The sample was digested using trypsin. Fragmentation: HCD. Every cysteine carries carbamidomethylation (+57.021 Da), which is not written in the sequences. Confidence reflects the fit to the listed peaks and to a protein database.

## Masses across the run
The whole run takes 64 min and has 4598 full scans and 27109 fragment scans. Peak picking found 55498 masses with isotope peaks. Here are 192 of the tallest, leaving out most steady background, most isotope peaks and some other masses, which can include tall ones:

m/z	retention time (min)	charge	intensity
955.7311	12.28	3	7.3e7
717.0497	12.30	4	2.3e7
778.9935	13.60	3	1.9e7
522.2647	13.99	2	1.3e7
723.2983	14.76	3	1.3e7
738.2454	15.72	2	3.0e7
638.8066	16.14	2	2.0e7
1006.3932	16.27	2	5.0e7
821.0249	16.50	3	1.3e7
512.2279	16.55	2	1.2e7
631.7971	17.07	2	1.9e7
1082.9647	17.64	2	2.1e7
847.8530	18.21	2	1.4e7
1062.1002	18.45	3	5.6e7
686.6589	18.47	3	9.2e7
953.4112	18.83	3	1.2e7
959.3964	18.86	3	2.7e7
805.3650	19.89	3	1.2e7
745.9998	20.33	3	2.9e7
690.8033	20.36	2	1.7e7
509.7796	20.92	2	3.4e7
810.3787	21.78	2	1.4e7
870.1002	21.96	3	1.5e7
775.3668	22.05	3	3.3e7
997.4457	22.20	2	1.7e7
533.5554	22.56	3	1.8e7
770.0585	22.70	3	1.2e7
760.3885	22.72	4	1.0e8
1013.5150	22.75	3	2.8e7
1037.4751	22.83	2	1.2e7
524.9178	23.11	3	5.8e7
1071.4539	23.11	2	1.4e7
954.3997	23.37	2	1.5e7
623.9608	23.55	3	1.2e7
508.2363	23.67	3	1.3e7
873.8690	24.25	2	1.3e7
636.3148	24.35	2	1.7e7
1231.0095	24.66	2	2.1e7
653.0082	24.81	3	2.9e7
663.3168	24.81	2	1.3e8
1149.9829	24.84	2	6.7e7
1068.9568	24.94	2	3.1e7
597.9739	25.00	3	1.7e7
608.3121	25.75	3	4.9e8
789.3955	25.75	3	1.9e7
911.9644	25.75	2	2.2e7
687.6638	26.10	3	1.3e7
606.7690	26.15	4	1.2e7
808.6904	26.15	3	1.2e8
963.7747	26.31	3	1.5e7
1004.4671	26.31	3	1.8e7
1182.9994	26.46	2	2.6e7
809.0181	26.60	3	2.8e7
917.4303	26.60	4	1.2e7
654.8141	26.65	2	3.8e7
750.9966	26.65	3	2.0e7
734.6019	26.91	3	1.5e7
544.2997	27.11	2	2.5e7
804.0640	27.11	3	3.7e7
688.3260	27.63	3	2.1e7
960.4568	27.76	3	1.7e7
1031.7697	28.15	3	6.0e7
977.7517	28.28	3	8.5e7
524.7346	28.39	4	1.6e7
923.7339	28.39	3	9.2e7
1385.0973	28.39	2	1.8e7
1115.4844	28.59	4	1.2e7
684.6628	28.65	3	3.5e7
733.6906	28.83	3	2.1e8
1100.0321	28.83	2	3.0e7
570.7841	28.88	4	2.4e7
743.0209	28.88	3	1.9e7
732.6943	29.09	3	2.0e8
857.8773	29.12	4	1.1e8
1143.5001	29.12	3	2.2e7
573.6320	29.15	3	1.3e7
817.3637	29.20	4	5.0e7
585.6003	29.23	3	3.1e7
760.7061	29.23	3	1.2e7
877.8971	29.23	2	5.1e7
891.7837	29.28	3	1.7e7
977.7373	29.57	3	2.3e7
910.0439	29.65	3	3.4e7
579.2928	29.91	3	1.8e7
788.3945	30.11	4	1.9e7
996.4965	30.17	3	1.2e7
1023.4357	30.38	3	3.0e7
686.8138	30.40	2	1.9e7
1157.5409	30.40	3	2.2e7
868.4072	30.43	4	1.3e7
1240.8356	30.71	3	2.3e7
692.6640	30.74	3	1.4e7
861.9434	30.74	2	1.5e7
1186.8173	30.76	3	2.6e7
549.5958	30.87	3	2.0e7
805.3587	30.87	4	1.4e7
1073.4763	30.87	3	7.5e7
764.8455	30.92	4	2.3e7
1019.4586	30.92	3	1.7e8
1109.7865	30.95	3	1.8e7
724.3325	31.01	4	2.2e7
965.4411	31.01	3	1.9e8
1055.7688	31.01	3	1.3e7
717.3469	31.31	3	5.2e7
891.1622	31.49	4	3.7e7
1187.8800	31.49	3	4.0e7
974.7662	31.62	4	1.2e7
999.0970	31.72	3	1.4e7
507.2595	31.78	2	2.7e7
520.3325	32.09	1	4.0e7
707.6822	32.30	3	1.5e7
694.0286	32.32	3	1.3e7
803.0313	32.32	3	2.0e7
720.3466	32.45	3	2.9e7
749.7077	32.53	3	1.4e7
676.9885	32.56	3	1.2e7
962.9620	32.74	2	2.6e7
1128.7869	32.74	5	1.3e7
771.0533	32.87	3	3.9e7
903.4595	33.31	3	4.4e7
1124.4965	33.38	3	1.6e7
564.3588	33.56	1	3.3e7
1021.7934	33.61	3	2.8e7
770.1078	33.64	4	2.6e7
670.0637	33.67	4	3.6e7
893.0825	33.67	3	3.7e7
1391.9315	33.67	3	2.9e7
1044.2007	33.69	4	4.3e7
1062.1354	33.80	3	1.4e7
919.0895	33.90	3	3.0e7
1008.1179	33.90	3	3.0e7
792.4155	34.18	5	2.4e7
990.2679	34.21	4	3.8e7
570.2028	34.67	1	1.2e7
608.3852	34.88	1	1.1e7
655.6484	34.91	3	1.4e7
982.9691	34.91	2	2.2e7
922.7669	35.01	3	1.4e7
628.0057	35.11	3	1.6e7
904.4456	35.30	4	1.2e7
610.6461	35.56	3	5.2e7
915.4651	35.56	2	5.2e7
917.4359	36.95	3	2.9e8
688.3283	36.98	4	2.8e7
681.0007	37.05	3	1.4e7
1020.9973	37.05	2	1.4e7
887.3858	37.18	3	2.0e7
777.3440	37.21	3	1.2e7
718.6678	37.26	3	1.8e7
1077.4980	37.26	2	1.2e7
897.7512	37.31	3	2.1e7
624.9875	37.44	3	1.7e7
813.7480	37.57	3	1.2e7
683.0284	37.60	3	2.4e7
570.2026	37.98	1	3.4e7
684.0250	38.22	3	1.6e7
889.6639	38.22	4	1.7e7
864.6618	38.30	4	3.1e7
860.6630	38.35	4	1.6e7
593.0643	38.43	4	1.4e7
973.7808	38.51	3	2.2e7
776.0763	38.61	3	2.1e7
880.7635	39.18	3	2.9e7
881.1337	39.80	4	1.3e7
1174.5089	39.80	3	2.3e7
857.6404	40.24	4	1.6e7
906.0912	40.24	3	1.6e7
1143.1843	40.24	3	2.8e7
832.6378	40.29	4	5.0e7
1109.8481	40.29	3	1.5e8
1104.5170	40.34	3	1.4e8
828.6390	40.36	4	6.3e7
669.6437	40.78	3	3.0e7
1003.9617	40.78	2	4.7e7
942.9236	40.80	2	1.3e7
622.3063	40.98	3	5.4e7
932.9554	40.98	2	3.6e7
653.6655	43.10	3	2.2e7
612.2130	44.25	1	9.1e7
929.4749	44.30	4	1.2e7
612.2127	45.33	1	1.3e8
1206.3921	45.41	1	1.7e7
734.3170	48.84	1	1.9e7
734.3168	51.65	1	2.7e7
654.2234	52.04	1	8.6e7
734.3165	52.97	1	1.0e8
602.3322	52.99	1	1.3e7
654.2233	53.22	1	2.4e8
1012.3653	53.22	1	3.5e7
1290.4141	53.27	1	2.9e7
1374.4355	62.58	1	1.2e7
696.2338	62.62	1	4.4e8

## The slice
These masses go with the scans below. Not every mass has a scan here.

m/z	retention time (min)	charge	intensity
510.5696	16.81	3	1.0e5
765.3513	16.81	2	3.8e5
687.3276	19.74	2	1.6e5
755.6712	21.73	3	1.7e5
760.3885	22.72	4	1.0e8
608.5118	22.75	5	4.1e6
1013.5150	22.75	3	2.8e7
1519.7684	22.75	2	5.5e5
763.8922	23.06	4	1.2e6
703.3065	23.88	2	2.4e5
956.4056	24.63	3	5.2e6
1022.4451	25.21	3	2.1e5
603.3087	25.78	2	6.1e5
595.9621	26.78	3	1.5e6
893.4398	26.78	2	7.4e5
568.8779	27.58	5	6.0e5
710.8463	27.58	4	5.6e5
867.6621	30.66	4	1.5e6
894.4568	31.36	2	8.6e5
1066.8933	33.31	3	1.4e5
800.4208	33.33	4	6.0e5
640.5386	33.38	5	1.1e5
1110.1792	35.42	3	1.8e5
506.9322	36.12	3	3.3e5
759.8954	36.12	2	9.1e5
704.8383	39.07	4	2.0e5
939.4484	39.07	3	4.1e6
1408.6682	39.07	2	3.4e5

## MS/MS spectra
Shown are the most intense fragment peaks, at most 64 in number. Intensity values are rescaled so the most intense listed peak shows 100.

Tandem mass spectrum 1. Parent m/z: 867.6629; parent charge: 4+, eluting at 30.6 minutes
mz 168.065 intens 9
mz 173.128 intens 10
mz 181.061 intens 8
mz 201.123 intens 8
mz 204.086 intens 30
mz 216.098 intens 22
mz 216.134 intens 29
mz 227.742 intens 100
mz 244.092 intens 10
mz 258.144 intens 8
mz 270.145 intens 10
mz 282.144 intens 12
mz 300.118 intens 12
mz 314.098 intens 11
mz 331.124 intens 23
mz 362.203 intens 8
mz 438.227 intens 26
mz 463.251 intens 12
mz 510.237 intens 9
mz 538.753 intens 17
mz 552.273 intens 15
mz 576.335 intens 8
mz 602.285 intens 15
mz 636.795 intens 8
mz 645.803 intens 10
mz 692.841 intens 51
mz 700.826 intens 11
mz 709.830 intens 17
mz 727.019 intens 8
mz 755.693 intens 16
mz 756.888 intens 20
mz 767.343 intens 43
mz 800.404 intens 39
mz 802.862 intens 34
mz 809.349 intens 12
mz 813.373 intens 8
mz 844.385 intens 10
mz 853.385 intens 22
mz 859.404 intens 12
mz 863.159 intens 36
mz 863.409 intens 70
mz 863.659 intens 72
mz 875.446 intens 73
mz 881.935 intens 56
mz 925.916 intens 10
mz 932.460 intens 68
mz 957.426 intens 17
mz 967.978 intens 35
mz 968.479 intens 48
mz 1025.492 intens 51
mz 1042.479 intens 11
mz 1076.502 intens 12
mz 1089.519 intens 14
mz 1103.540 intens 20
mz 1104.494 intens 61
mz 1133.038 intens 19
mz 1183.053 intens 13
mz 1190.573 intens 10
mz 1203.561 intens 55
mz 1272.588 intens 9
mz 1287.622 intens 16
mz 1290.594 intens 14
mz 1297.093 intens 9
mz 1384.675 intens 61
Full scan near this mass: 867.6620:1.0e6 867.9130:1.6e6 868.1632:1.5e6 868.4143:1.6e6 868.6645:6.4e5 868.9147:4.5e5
Peptide: LSSVSSHDSGFVSQDATYSKPPSPMPSDITSQK
Conf.: 0.99
Peak labels: 173.128 [a2], 201.123 [b2], 216.098 [internal SQ], 216.134 [internal SK], 244.092 [internal QD], 258.144 [y2-17], 270.145 [b3-18], 282.144 [internal PPS], 300.118 [internal PSD], 331.124 [internal SQD], 362.203 [y3], 438.227 [y8^2], 463.251 [y4], 510.237 [internal PPSPM], 552.273 [y10^2], 576.335 [y5], 602.285 [b12^2], 636.795 [b13-18^2], 645.803 [b13^2], 692.841 [y13^2], 700.826 [b14-18^2], 709.830 [b14^2], 755.693 [y21^3], 756.888 [y14^2], 767.343 [b15^2], 800.404 [y15^2], 802.862 [b16^2], 813.373 [b8], 844.385 [b17-18^2], 853.385 [b17^2], 863.159 [precursor-18^4], 863.409 [precursor-17^4], 863.659 [precursor-17^4 M+1], 875.446 [y8], 881.935 [y16^2], 925.916 [b18-18^2], 932.460 [y17^2], 957.426 [b10], 967.978 [y18^2], 968.479 [y18^2 M+1], 1025.492 [y19^2], 1042.479 [b20^2], 1076.502 [a11], 1089.519 [y20^2], 1103.540 [y10], 1104.494 [b11], 1133.038 [y21^2], 1183.053 [b23^2], 1190.573 [y11], 1203.561 [b12], 1272.588 [b13-18], 1287.622 [y12], 1290.594 [b13], 1297.093 [b25^2], 1384.675 [y13]

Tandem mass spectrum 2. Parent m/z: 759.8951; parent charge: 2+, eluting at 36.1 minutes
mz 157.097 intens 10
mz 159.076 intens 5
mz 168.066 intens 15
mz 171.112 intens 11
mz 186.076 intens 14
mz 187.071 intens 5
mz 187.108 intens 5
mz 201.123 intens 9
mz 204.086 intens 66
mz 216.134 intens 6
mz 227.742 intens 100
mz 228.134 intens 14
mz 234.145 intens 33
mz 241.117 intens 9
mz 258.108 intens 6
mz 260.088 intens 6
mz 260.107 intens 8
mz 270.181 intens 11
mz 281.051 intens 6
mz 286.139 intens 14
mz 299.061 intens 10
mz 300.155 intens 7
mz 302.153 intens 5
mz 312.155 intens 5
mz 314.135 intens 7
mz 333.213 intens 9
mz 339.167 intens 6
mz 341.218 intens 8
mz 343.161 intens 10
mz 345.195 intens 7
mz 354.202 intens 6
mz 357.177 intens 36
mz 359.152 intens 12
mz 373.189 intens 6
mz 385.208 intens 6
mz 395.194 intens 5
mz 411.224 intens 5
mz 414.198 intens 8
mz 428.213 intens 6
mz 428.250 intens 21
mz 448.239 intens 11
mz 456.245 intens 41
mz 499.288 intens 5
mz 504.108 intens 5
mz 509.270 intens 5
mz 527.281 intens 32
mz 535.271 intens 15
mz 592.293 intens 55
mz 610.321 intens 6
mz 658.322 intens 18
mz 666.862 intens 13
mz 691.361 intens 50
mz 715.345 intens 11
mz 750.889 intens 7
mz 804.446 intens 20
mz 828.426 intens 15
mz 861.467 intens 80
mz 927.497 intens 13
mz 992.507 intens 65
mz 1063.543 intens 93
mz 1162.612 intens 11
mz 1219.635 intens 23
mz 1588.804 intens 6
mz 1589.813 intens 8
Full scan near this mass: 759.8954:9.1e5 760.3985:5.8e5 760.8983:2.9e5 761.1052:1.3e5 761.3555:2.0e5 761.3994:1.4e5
Peptide: ADIGVAMGIVGSDVSK
Conf.: 0.99
Peak labels: 157.097 [internal GV], 159.076 [a2], 171.112 [internal IG], 187.071 [b2], 187.108 [internal VS], 216.134 [y2-18], 228.134 [internal GVA], 234.145 [y2], 260.088 [internal GSD], 260.107 [internal AMG], 270.181 [internal IGV], 286.139 [internal DIG], 300.155 [b3], 302.153 [internal VAM], 333.213 [y3], 339.167 [b4-18], 341.218 [internal IGVA], 357.177 [b4], 373.189 [internal AMGI], 385.208 [internal DIGV], 428.250 [a5], 448.239 [y4], 456.245 [b5], 499.288 [a6], 509.270 [b6-18], 527.281 [b6], 535.271 [y5], 592.293 [y6], 610.321 [y13^2], 658.322 [b7], 666.862 [y14^2], 691.361 [y7], 715.345 [b8], 750.889 [precursor-18^2], 804.446 [y8], 828.426 [b9], 861.467 [y9], 927.497 [b10], 992.507 [y10], 1063.543 [y11], 1162.612 [y12], 1219.635 [y13]

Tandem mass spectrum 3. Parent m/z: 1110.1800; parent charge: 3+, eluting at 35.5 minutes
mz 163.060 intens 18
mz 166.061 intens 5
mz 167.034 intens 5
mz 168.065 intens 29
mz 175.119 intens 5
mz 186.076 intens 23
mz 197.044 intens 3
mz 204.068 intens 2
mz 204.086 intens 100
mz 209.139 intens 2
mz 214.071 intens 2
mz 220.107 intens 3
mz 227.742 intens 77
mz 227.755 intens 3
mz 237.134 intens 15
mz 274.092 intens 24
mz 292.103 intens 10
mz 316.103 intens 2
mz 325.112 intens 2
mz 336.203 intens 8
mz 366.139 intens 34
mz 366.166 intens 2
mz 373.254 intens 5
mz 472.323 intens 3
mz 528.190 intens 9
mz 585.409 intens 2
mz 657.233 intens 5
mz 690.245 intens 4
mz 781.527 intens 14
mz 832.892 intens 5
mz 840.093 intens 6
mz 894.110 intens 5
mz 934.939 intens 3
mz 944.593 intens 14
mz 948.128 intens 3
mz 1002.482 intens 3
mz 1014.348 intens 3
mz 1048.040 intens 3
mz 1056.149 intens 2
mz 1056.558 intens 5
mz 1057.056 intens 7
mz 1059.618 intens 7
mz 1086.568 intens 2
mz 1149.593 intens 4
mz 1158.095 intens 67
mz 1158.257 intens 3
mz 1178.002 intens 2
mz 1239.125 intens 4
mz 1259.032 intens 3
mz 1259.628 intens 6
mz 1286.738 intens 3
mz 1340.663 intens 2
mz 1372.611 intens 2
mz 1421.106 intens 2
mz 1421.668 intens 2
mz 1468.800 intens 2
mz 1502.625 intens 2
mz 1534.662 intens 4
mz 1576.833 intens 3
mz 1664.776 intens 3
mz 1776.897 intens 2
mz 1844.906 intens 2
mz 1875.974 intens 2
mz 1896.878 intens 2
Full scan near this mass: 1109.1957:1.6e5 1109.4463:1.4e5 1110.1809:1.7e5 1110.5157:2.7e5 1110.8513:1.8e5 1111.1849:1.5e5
Peptide: VHVNSSSDNLDYPVLVVVR plus an N-glycan near 1216 Da; its composition is open
Conf.: 0.90
Peak labels: 168.065 [HexNAc-2H2O oxonium], 175.119 [y1], 186.076 [HexNAc-H2O oxonium], 204.086 [HexNAc oxonium], 209.139 [a2], 237.134 [b2], 336.203 [b3], 366.139 [HexHexNAc oxonium], 373.254 [y3], 472.323 [y4], 528.190 [Hex2HexNAc oxonium], 585.409 [y5], 781.527 [y7], 840.093 [Y2^3], 894.110 [Y3^3], 944.593 [y8], 948.128 [Y4^3], 1056.558 [Y0^2], 1057.056 [Y0^2 M+1], 1059.618 [y9], 1158.095 [Y1^2], 1259.628 [Y2^2], 1286.738 [y11], 1340.663 [Y3^2], 1776.897 [y16], 1875.974 [y17]

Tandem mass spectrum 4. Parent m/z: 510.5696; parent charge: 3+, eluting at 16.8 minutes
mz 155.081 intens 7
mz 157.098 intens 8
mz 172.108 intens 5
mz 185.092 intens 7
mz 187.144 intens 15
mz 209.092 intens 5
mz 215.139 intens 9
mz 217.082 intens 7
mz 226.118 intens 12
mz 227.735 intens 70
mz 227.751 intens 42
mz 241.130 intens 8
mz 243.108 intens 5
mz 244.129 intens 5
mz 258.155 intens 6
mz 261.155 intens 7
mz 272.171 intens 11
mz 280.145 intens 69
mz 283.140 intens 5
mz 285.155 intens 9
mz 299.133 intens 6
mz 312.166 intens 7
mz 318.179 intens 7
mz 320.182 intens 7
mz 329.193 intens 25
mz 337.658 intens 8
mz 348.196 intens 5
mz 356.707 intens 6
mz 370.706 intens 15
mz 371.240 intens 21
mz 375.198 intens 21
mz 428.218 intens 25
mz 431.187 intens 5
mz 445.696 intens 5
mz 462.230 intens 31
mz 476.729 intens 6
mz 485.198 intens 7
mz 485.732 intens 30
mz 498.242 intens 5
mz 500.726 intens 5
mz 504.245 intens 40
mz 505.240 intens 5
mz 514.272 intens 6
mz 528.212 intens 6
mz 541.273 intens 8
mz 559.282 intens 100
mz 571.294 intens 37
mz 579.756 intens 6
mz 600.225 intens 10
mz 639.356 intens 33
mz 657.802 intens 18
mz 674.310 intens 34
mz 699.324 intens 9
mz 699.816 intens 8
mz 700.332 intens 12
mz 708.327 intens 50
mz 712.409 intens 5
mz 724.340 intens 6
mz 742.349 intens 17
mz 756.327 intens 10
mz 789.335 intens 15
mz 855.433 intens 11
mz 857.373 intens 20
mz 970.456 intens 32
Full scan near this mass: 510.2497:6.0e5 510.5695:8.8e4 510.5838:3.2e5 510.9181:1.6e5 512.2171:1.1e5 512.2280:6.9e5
Peptide: GVQAGNSDTEGGQPGR
Conf.: 0.90
Peak labels: 157.098 [b2], 285.155 [b3], 312.166 [y3-17], 329.193 [y3], 514.272 [y5], 571.294 [y6], 700.332 [y7]
Further peaks fit a co-eluting peptide: ITRPGNTDDPSGGNK/3 at m/z 510.25, with 215.139 [b2], 261.155 [y2], 318.179 [y3], 371.240 [b3], 375.198 [y4], 462.230 [y5], 559.282 [y6], 639.356 [b6], 674.310 [y7], 789.335 [y8], 855.433 [b8], 970.456 [b9]

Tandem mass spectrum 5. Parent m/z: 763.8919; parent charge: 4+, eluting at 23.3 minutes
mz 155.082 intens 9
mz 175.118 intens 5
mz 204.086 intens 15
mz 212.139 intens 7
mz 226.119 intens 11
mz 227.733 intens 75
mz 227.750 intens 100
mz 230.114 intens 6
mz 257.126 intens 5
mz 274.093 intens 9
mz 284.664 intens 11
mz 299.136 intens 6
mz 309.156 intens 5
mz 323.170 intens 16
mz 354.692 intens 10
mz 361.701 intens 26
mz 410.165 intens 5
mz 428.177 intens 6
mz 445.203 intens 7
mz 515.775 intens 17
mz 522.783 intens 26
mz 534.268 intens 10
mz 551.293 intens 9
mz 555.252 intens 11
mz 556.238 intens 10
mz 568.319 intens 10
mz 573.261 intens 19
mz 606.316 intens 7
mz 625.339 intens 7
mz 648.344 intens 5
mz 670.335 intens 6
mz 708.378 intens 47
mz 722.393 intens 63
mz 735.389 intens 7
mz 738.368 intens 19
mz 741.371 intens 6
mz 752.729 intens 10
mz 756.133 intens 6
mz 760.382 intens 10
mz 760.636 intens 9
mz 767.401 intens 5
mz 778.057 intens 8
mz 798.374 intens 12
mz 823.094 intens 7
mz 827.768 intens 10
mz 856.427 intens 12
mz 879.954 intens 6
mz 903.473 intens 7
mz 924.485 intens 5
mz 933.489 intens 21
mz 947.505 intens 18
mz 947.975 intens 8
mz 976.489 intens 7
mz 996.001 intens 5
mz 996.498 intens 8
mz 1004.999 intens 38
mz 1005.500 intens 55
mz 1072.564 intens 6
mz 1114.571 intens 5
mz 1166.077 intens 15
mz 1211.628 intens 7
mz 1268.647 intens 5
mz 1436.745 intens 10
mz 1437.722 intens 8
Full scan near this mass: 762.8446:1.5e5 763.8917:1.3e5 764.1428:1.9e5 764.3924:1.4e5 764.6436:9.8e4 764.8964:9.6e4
Peptide: unknown

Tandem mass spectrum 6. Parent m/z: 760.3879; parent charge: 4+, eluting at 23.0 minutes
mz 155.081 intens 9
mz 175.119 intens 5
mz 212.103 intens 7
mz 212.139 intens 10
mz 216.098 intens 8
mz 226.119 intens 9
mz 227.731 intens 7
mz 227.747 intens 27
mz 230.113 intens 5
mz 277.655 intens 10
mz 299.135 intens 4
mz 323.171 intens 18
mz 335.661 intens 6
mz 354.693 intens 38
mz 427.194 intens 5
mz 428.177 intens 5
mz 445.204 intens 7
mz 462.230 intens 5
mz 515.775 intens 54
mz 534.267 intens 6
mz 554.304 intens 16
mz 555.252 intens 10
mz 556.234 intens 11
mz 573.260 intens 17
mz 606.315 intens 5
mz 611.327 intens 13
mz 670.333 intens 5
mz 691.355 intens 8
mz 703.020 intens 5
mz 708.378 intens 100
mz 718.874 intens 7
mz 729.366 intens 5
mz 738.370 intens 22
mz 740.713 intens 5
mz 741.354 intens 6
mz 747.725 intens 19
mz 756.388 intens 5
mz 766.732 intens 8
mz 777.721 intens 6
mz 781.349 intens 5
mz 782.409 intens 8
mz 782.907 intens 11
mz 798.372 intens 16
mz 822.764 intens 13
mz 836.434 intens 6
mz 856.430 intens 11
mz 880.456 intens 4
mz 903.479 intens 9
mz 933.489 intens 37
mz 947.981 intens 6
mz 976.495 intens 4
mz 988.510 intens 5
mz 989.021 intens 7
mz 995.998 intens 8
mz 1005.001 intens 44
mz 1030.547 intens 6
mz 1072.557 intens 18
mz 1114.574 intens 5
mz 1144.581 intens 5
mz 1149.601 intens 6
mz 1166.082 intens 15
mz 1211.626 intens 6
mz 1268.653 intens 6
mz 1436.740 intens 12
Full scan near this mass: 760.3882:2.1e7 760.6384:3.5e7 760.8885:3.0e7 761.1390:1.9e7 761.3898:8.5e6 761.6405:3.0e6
Peptide: QTSQQPAGPPAQQRPPPQGGPPQPGPGPQR
Conf.: 0.99
Peak labels: 155.081 [internal GP], 175.119 [y1], 212.103 [b2-18], 216.098 [internal SQ], 226.119 [internal QP], 230.113 [b2], 277.655 [y5^2], 299.135 [b3-18], 323.171 [internal PPQ], 354.693 [y7^2], 427.194 [b4-18], 428.177 [b4-17], 445.204 [b4], 515.775 [y10^2], 534.267 [internal PPPQGG], 554.304 [y5], 555.252 [b5-18], 556.234 [b5-17], 573.260 [b5], 611.327 [y6], 691.355 [y7-17], 708.378 [y7], 729.366 [b14-18^2], 738.370 [b14^2], 741.354 [b7], 747.725 [y22^3], 766.732 [y23^3], 781.349 [b8-17], 782.409 [y16^2], 782.907 [y16^2 M+1], 798.372 [b8], 822.764 [y25^3], 836.434 [y8], 933.489 [y9], 947.981 [b18^2], 976.495 [b19^2], 988.510 [y19^2], 995.998 [b20-18^2], 1005.001 [b20^2], 1030.547 [y10], 1072.557 [y21^2], 1144.581 [y12], 1149.601 [y23^2], 1166.082 [b23^2]

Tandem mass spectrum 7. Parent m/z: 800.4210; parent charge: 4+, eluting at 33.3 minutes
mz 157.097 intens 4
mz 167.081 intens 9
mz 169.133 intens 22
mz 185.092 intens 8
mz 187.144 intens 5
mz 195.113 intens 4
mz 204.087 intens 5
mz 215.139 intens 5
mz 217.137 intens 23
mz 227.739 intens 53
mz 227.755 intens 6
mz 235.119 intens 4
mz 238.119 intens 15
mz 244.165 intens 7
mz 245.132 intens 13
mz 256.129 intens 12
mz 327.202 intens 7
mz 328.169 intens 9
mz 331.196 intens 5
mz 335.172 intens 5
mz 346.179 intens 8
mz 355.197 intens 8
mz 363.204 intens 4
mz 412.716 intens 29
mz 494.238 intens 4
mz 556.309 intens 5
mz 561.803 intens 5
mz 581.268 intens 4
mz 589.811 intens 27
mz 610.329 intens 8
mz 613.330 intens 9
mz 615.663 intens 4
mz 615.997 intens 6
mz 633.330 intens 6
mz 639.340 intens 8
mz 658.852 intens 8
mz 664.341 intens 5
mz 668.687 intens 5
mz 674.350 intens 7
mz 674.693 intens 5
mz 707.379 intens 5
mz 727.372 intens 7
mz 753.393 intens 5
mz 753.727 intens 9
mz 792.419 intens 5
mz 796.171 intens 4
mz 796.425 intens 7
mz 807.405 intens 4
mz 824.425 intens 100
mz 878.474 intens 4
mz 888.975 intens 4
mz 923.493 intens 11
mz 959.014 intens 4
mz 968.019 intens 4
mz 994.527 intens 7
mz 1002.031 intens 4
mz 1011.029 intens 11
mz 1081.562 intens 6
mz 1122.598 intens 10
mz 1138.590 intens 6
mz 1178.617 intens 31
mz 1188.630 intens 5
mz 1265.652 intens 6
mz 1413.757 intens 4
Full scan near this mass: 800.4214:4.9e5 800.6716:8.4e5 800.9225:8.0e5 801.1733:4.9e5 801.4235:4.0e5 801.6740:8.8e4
Peptide: LMTLLTSPHQPPPPPPASASPSAVPNGPQSPK
Conf.: 0.99
Peak labels: 157.097 [y3-18^2], 167.081 [internal SP-18], 185.092 [internal SP], 187.144 [internal TL-28], 195.113 [internal PP], 215.139 [internal TL], 217.137 [a2], 235.119 [internal PH], 238.119 [internal PAS-18], 244.165 [y2], 245.132 [b2], 256.129 [internal PAS], 328.169 [b3-18], 331.196 [y3], 346.179 [b3], 355.197 [internal PSAV], 363.204 [internal PPPA], 412.716 [y8^2], 494.238 [internal PNGPQ], 556.309 [y5], 561.803 [b10^2], 581.268 [internal PNGPQS], 589.811 [y12^2], 610.329 [b11^2], 613.330 [y6], 633.330 [y13^2], 658.852 [b12^2], 707.379 [b13^2], 727.372 [y7], 796.171 [precursor-17^4], 796.425 [precursor-17^4 M+1], 807.405 [y8-17], 824.425 [y8], 923.493 [y9], 1002.031 [b20-18^2], 1011.029 [b20^2], 1081.562 [y11], 1122.598 [b10], 1138.590 [b23^2], 1178.617 [y12], 1265.652 [y13], 1413.757 [b13]

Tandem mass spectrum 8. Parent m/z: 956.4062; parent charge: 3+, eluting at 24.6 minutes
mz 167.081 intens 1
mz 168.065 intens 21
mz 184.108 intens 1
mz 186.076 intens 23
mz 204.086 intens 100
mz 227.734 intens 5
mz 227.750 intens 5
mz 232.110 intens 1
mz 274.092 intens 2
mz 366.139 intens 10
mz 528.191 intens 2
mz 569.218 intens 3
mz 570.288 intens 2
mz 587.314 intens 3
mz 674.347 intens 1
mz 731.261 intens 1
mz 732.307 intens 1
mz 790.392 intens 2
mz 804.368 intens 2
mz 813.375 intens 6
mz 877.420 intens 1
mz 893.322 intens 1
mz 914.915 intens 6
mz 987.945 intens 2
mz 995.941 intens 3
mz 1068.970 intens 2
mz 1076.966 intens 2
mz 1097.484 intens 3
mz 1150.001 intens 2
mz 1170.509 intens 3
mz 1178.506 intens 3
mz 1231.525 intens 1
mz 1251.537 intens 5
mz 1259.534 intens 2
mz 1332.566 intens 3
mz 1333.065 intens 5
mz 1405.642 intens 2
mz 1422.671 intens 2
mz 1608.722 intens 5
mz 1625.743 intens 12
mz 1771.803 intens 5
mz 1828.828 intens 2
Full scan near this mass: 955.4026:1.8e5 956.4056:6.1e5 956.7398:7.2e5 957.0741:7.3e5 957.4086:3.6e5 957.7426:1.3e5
Peptide: not identified

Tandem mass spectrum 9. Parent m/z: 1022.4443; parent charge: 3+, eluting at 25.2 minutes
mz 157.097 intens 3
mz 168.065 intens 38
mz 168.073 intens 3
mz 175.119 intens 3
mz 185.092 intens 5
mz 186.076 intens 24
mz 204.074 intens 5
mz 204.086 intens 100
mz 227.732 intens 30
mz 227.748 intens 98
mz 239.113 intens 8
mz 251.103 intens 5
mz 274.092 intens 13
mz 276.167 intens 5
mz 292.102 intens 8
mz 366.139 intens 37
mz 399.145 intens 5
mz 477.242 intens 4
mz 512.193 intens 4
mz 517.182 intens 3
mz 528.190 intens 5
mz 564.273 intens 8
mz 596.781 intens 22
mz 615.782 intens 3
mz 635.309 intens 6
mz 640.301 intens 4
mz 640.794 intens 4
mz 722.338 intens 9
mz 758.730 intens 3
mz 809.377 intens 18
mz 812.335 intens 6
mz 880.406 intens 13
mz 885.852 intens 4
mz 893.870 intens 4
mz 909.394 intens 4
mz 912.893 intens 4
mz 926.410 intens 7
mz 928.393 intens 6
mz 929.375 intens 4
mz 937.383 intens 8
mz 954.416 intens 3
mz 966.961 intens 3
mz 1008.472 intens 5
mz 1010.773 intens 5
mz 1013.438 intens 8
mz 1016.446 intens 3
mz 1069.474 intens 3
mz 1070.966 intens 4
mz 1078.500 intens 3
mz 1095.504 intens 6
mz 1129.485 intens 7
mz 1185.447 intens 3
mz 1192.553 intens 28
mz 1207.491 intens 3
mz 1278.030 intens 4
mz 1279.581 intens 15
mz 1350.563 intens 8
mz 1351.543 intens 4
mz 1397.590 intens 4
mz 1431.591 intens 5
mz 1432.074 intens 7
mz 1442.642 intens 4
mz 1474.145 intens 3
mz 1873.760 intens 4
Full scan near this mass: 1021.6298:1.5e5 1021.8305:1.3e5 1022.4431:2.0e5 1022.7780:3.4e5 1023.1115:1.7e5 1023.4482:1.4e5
Peptide: THCLNNSVSSGTYSDYSPSQASSASSNTR
Conf.: 0.99
Peak labels: 175.119 [y1], 239.113 [b2], 276.167 [y2], 399.145 [b3], 477.242 [y4], 564.273 [y5], 596.781 [y12^2], 635.309 [y6], 640.301 [y13^2], 722.338 [y7], 809.377 [y8], 812.335 [b15^2], 880.406 [y9], 893.870 [b16^2], 909.394 [b8-17], 926.410 [b8], 928.393 [b17-18^2], 937.383 [b17^2], 1008.472 [y10], 1013.438 [b9], 1016.446 [precursor-18^3], 1095.504 [y11], 1192.553 [y12], 1207.491 [b23-17^2], 1279.581 [y13], 1442.642 [y14], 1873.760 [b17]

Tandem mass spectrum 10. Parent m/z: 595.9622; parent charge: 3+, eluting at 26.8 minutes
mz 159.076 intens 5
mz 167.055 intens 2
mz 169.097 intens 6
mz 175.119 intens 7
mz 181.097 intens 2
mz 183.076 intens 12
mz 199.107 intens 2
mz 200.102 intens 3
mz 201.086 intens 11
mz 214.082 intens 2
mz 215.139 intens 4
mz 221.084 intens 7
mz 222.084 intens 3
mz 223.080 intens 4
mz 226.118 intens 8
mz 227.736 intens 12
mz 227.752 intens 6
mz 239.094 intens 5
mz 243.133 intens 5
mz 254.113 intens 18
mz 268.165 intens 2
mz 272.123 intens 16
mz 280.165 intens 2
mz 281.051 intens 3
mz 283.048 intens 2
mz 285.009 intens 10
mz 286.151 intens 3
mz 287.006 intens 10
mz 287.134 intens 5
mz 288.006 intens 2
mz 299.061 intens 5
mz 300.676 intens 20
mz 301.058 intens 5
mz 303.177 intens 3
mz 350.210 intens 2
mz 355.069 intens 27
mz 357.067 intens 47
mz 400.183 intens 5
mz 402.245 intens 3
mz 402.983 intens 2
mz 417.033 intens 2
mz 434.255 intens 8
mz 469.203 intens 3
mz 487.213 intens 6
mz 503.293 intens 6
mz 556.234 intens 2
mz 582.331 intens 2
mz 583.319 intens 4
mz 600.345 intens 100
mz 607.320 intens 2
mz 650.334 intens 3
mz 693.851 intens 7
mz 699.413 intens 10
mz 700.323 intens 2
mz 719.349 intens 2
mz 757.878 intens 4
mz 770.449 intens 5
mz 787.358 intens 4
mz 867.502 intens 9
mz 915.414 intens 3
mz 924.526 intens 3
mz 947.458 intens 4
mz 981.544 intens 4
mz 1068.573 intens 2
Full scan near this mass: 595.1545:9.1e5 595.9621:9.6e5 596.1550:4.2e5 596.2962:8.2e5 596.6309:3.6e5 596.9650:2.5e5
Peptide: [+42.0106]-ASAQSSGSSGGPAVPTVQR
Conf.: 0.99
Peak labels: 159.076 [internal SA], 169.097 [internal PA], 175.119 [y1], 181.097 [internal PT-18], 183.076 [b2-18], 199.107 [internal PT], 200.102 [internal AQ], 201.086 [b2], 226.118 [internal GPA], 254.113 [b3-18], 268.165 [internal PAV], 272.123 [b3], 286.151 [y2-17], 287.134 [internal SAQ], 300.676 [y5^2], 303.177 [y2], 350.210 [y6^2], 400.183 [b4], 402.245 [y3], 434.255 [y8^2], 469.203 [b5-18], 487.213 [b5], 503.293 [y4], 556.234 [b6-18], 582.331 [y5-18], 583.319 [y5-17], 600.345 [y5], 650.334 [y14^2], 693.851 [y15^2], 699.413 [y6], 757.878 [y16^2], 770.449 [y7], 867.502 [y8], 924.526 [y9], 981.544 [y10], 1068.573 [y11]

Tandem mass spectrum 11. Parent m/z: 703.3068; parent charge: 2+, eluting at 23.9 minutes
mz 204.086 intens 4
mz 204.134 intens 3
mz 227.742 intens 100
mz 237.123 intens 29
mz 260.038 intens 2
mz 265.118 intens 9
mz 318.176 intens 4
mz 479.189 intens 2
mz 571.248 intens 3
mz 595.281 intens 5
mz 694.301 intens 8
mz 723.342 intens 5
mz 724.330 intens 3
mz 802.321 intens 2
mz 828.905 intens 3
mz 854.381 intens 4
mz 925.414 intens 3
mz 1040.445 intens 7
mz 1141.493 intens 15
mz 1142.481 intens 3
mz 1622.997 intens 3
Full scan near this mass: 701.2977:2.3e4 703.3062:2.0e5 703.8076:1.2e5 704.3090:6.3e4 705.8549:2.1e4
Peptide: TYTDAMQNYNGK
Conf.: 0.99
Peak labels: 204.134 [y2], 237.123 [a2], 265.118 [b2], 318.176 [y3], 571.248 [y10^2], 595.281 [y5], 694.301 [precursor-18^2], 723.342 [y6], 854.381 [y7], 925.414 [y8], 1040.445 [y9], 1141.493 [y10]

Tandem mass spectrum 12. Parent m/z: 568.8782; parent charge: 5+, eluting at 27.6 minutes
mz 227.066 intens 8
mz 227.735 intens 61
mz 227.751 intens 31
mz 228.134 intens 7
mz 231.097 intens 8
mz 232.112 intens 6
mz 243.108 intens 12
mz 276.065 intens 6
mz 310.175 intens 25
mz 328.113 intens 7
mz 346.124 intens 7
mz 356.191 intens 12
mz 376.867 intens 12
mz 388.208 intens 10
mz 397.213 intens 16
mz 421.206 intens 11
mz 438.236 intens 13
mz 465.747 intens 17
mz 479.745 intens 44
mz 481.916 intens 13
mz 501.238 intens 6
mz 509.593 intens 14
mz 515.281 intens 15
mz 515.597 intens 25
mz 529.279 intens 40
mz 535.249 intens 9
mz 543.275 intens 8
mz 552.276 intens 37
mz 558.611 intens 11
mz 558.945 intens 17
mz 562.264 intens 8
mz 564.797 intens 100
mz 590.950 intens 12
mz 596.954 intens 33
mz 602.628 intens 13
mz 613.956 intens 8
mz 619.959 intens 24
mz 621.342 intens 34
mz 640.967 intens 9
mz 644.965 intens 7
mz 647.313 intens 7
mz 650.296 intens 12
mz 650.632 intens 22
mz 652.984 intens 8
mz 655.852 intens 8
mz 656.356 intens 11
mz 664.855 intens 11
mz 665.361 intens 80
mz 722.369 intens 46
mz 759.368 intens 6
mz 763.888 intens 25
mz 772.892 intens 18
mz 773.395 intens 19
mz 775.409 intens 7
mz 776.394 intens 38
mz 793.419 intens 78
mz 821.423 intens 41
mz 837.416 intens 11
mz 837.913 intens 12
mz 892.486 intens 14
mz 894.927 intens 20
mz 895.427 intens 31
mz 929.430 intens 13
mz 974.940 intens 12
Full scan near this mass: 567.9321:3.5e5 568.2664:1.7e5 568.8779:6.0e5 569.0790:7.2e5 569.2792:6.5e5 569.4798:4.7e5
Peptide: RPTIESHHVAISDTEDCVQLNQYK
Conf.: 0.99
Peak labels: 228.134 [internal VQ], 231.097 [internal TE], 243.108 [internal NQ], 276.065 [internal DC], 310.175 [y2], 328.113 [internal DTE-18], 346.124 [internal DTE], 356.191 [internal QLN], 376.867 [b10^3], 397.213 [y6^2], 421.206 [y3-17], 438.236 [y3], 479.745 [b8^2], 481.916 [b13^3], 515.597 [b14^3], 529.279 [b9^2], 535.249 [y4-17], 552.276 [y4], 558.611 [b15^3], 558.945 [b15^3 M+1], 564.797 [b10^2], 596.954 [b16^3], 621.342 [b11^2], 650.296 [b17^3], 650.632 [b17^3 M+1], 655.852 [b12-18^2], 656.356 [b12-18^2 M+1], 664.855 [b12^2], 665.361 [y5], 722.369 [b13^2], 763.888 [b14-18^2], 772.892 [b14^2], 773.395 [b14^2 M+1], 776.394 [y6-17], 793.419 [y6], 821.423 [b7], 837.416 [b15^2], 837.913 [b15^2 M+1], 892.486 [y7], 894.927 [b16^2], 895.427 [y23^3], 974.940 [b17^2]

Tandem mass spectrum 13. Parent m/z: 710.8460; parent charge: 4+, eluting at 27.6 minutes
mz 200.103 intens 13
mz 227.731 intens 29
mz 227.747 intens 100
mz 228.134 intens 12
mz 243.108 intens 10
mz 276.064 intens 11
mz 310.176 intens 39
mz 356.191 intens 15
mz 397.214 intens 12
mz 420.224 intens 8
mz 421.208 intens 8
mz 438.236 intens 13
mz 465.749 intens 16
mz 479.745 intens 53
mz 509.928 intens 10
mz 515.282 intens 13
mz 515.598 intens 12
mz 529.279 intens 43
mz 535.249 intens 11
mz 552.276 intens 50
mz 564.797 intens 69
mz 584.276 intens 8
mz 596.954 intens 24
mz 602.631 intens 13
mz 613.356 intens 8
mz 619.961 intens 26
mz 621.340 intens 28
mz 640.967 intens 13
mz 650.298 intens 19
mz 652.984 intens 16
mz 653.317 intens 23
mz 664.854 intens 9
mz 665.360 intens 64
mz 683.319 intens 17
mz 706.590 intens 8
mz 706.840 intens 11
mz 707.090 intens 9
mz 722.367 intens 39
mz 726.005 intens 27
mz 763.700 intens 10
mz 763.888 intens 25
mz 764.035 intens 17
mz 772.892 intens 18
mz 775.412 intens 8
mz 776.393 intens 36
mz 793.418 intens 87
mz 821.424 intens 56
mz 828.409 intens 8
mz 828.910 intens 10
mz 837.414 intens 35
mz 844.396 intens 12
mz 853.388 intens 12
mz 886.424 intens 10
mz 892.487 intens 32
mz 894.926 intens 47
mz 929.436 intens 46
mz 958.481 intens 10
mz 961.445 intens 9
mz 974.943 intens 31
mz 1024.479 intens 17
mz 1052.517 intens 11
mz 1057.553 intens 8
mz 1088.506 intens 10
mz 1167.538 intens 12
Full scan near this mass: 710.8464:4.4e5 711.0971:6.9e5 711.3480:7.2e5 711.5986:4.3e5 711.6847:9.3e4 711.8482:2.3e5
Same neutral mass as scan 12, in a different charge state and at about the same time. The peaks in common include that scan's b17^3, y2, y3, y4, y5, y6, y6^2 and y7.
Peptide: RPTIESHHVAISDTEDCVQLNQYK
Conf.: 0.99
Peak labels: 228.134 [internal VQ], 243.108 [internal NQ], 276.064 [internal DC], 310.176 [y2], 356.191 [internal QLN], 397.214 [y6^2], 420.224 [y3-18], 421.208 [y3-17], 438.236 [y3], 479.745 [b8^2], 515.598 [b14^3], 529.279 [b9^2], 535.249 [y4-17], 552.276 [y4], 564.797 [b10^2], 584.276 [y9^2], 596.954 [b16^3], 621.340 [b11^2], 650.298 [b17^3], 664.854 [b12^2], 665.360 [y5], 683.319 [b18^3], 706.590 [precursor-17^4], 706.840 [precursor-17^4 M+1], 707.090 [precursor-17^4 M+2], 722.367 [b13^2], 726.005 [b19^3], 763.700 [b20^3], 763.888 [b14-18^2], 764.035 [b20^3 M+1], 772.892 [b14^2], 776.393 [y6-17], 793.418 [y6], 821.424 [b7], 828.409 [b15-18^2], 828.910 [b15-18^2 M+1], 837.414 [b15^2], 844.396 [b22^3], 892.487 [y7], 894.926 [b16^2], 958.481 [b8], 974.943 [b17^2], 1024.479 [b18^2], 1052.517 [y8], 1057.553 [b9], 1088.506 [b19^2], 1167.538 [y9]

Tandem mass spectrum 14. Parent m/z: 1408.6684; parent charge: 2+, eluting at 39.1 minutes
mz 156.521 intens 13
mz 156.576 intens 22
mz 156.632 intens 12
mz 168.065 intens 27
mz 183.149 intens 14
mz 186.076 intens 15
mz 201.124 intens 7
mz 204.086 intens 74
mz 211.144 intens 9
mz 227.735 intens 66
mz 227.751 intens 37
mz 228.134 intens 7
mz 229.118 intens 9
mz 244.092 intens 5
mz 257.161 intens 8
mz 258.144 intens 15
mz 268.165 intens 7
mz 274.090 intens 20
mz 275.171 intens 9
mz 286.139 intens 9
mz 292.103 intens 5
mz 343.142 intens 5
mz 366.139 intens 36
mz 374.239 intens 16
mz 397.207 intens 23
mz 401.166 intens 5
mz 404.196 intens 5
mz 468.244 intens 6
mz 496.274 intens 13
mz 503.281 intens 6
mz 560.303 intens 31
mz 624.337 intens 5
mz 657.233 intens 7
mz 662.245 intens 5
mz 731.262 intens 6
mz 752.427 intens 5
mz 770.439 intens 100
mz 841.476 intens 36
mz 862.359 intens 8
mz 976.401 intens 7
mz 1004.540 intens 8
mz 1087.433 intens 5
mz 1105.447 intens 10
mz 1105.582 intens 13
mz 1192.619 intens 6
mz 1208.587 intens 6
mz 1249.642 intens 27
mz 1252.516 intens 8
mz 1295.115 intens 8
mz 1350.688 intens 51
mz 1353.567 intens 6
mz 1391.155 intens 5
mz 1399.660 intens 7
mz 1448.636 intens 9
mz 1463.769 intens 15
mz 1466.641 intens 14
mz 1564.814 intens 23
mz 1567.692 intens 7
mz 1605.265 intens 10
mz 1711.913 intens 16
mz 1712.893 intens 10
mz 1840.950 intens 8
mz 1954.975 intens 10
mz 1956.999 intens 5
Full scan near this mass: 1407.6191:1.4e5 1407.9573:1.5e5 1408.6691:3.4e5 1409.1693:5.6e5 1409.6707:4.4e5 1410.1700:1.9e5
Peptide: VEGDTCSLNEFTITGSTYAPIGEVQK
Conf.: 0.99
Peak labels: 183.149 [internal PI-28], 201.124 [a2], 211.144 [internal PI], 228.134 [internal LN], 229.118 [b2], 244.092 [internal NE], 257.161 [y2-18], 258.144 [a3], 268.165 [internal PIG], 275.171 [y2], 286.139 [b3], 374.239 [y3], 397.207 [internal PIGE], 401.166 [b4], 496.274 [internal PIGEV], 503.281 [y4], 560.303 [y5], 624.337 [internal PIGEVQ], 662.245 [b6], 731.262 [b7-18], 752.427 [y7-18], 770.439 [y7], 841.476 [y8], 862.359 [b8], 976.401 [b9], 1004.540 [y9], 1087.433 [b10-18], 1105.447 [b10], 1105.582 [y10], 1192.619 [y11], 1208.587 [y22^2], 1249.642 [y12], 1252.516 [b11], 1350.688 [y13], 1353.567 [b12], 1399.660 [precursor-18^2], 1448.636 [b13-18], 1463.769 [y14], 1466.641 [b13], 1564.814 [y15], 1567.692 [b14], 1954.975 [y18]

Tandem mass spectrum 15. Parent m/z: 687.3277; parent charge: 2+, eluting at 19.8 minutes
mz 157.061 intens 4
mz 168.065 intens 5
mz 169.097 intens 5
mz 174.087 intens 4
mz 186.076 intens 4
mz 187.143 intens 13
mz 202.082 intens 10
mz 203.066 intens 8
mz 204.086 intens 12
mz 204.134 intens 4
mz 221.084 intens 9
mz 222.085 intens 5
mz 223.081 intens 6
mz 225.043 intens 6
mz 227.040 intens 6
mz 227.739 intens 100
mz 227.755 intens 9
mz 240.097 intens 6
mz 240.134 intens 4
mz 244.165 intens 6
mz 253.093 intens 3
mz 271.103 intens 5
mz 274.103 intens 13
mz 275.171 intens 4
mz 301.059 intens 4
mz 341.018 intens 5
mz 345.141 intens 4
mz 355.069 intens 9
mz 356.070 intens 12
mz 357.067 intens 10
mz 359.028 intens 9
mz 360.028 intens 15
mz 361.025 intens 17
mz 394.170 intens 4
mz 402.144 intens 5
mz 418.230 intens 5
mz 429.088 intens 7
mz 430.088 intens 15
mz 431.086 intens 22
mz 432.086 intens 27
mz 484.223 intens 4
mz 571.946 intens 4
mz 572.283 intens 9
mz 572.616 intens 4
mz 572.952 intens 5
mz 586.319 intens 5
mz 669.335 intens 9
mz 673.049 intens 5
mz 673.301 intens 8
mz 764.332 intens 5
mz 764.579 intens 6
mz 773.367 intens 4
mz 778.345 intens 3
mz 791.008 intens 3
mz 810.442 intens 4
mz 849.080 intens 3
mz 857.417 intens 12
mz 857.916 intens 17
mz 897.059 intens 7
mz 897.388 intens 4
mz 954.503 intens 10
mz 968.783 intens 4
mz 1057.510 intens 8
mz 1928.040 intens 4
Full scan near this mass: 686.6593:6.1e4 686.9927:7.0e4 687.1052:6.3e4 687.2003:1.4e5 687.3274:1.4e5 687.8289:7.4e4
Peptide: NSSMGSPVNQQPK
Conf.: 0.90
Peak labels: 174.087 [a2], 202.082 [b2], 244.165 [y2], 271.103 [b3-18], 402.144 [b4-18], 810.442 [y7], 954.503 [y9]

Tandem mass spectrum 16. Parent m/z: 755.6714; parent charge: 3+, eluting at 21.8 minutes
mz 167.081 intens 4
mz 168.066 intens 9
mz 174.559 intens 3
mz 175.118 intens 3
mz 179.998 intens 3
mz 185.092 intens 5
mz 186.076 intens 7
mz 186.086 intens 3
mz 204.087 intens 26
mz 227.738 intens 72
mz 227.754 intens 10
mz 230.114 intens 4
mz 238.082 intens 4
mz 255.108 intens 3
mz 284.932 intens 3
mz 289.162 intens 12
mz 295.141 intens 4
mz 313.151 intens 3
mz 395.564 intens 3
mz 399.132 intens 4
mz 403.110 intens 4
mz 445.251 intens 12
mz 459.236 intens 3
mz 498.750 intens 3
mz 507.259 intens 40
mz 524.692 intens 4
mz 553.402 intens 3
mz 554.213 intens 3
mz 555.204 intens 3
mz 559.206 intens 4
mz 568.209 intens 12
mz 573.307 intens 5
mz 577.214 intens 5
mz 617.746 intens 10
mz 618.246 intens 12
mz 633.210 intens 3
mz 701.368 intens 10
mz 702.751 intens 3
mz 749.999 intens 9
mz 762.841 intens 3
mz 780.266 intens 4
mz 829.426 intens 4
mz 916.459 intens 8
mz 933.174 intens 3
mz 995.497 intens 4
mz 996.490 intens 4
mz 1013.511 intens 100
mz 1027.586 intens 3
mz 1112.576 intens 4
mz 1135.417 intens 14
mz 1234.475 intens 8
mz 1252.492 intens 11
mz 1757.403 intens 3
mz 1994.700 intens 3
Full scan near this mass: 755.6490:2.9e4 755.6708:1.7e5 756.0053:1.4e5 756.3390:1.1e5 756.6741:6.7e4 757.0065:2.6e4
Peptide: QMCSGSETQGSVPSQQQGVGGR
Conf.: 0.90
Peak labels: 167.081 [internal PS-18], 175.118 [y1], 185.092 [internal PS], 186.086 [internal QG], 230.114 [internal TQ], 289.162 [y3], 295.141 [internal PSQ-18], 313.151 [internal PSQ], 403.110 [b3-17], 445.251 [y5], 498.750 [y10-17^2], 507.259 [y10^2], 573.307 [y6], 633.210 [b6-18], 701.368 [y7], 749.999 [precursor-17^3], 780.266 [b7], 829.426 [y8], 916.459 [y9], 995.497 [y10-18], 996.490 [y10-17], 1013.511 [y10], 1112.576 [y11], 1135.417 [b11-18], 1234.475 [b12-18], 1252.492 [b12]

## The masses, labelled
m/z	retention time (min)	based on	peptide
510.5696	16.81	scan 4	GVQAGNSDTEGGQPGR
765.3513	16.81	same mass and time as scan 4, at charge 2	GVQAGNSDTEGGQPGR
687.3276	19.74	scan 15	NSSMGSPVNQQPK
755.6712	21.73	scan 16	QMCSGSETQGSVPSQQQGVGGR
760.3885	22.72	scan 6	QTSQQPAGPPAQQRPPPQGGPPQPGPGPQR
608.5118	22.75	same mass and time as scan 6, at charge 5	QTSQQPAGPPAQQRPPPQGGPPQPGPGPQR
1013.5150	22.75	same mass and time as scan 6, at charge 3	QTSQQPAGPPAQQRPPPQGGPPQPGPGPQR
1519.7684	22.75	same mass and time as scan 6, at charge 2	QTSQQPAGPPAQQRPPPQGGPPQPGPGPQR
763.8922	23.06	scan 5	no label
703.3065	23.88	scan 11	TYTDAMQNYNGK
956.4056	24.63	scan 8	no label
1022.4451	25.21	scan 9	THCLNNSVSSGTYSDYSPSQASSASSNTR
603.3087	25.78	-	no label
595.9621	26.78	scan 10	[+42.0106]-ASAQSSGSSGGPAVPTVQR
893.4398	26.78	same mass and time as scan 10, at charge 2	[+42.0106]-ASAQSSGSSGGPAVPTVQR
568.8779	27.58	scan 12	RPTIESHHVAISDTEDCVQLNQYK
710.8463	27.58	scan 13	RPTIESHHVAISDTEDCVQLNQYK
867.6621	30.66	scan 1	LSSVSSHDSGFVSQDATYSKPPSPMPSDITSQK
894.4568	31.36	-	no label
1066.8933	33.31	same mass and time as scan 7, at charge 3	LMTLLTSPHQPPPPPPASASPSAVPNGPQSPK
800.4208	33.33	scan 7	LMTLLTSPHQPPPPPPASASPSAVPNGPQSPK
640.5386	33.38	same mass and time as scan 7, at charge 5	LMTLLTSPHQPPPPPPASASPSAVPNGPQSPK
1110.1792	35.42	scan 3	VHVNSSSDNLDYPVLVVVR, glycosylated (about 1216 Da of glycan, composition uncertain)
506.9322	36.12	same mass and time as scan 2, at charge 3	ADIGVAMGIVGSDVSK
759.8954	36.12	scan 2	ADIGVAMGIVGSDVSK
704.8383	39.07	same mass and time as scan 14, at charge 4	VEGDTCSLNEFTITGSTYAPIGEVQK
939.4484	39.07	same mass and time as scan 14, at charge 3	VEGDTCSLNEFTITGSTYAPIGEVQK
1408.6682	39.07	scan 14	VEGDTCSLNEFTITGSTYAPIGEVQK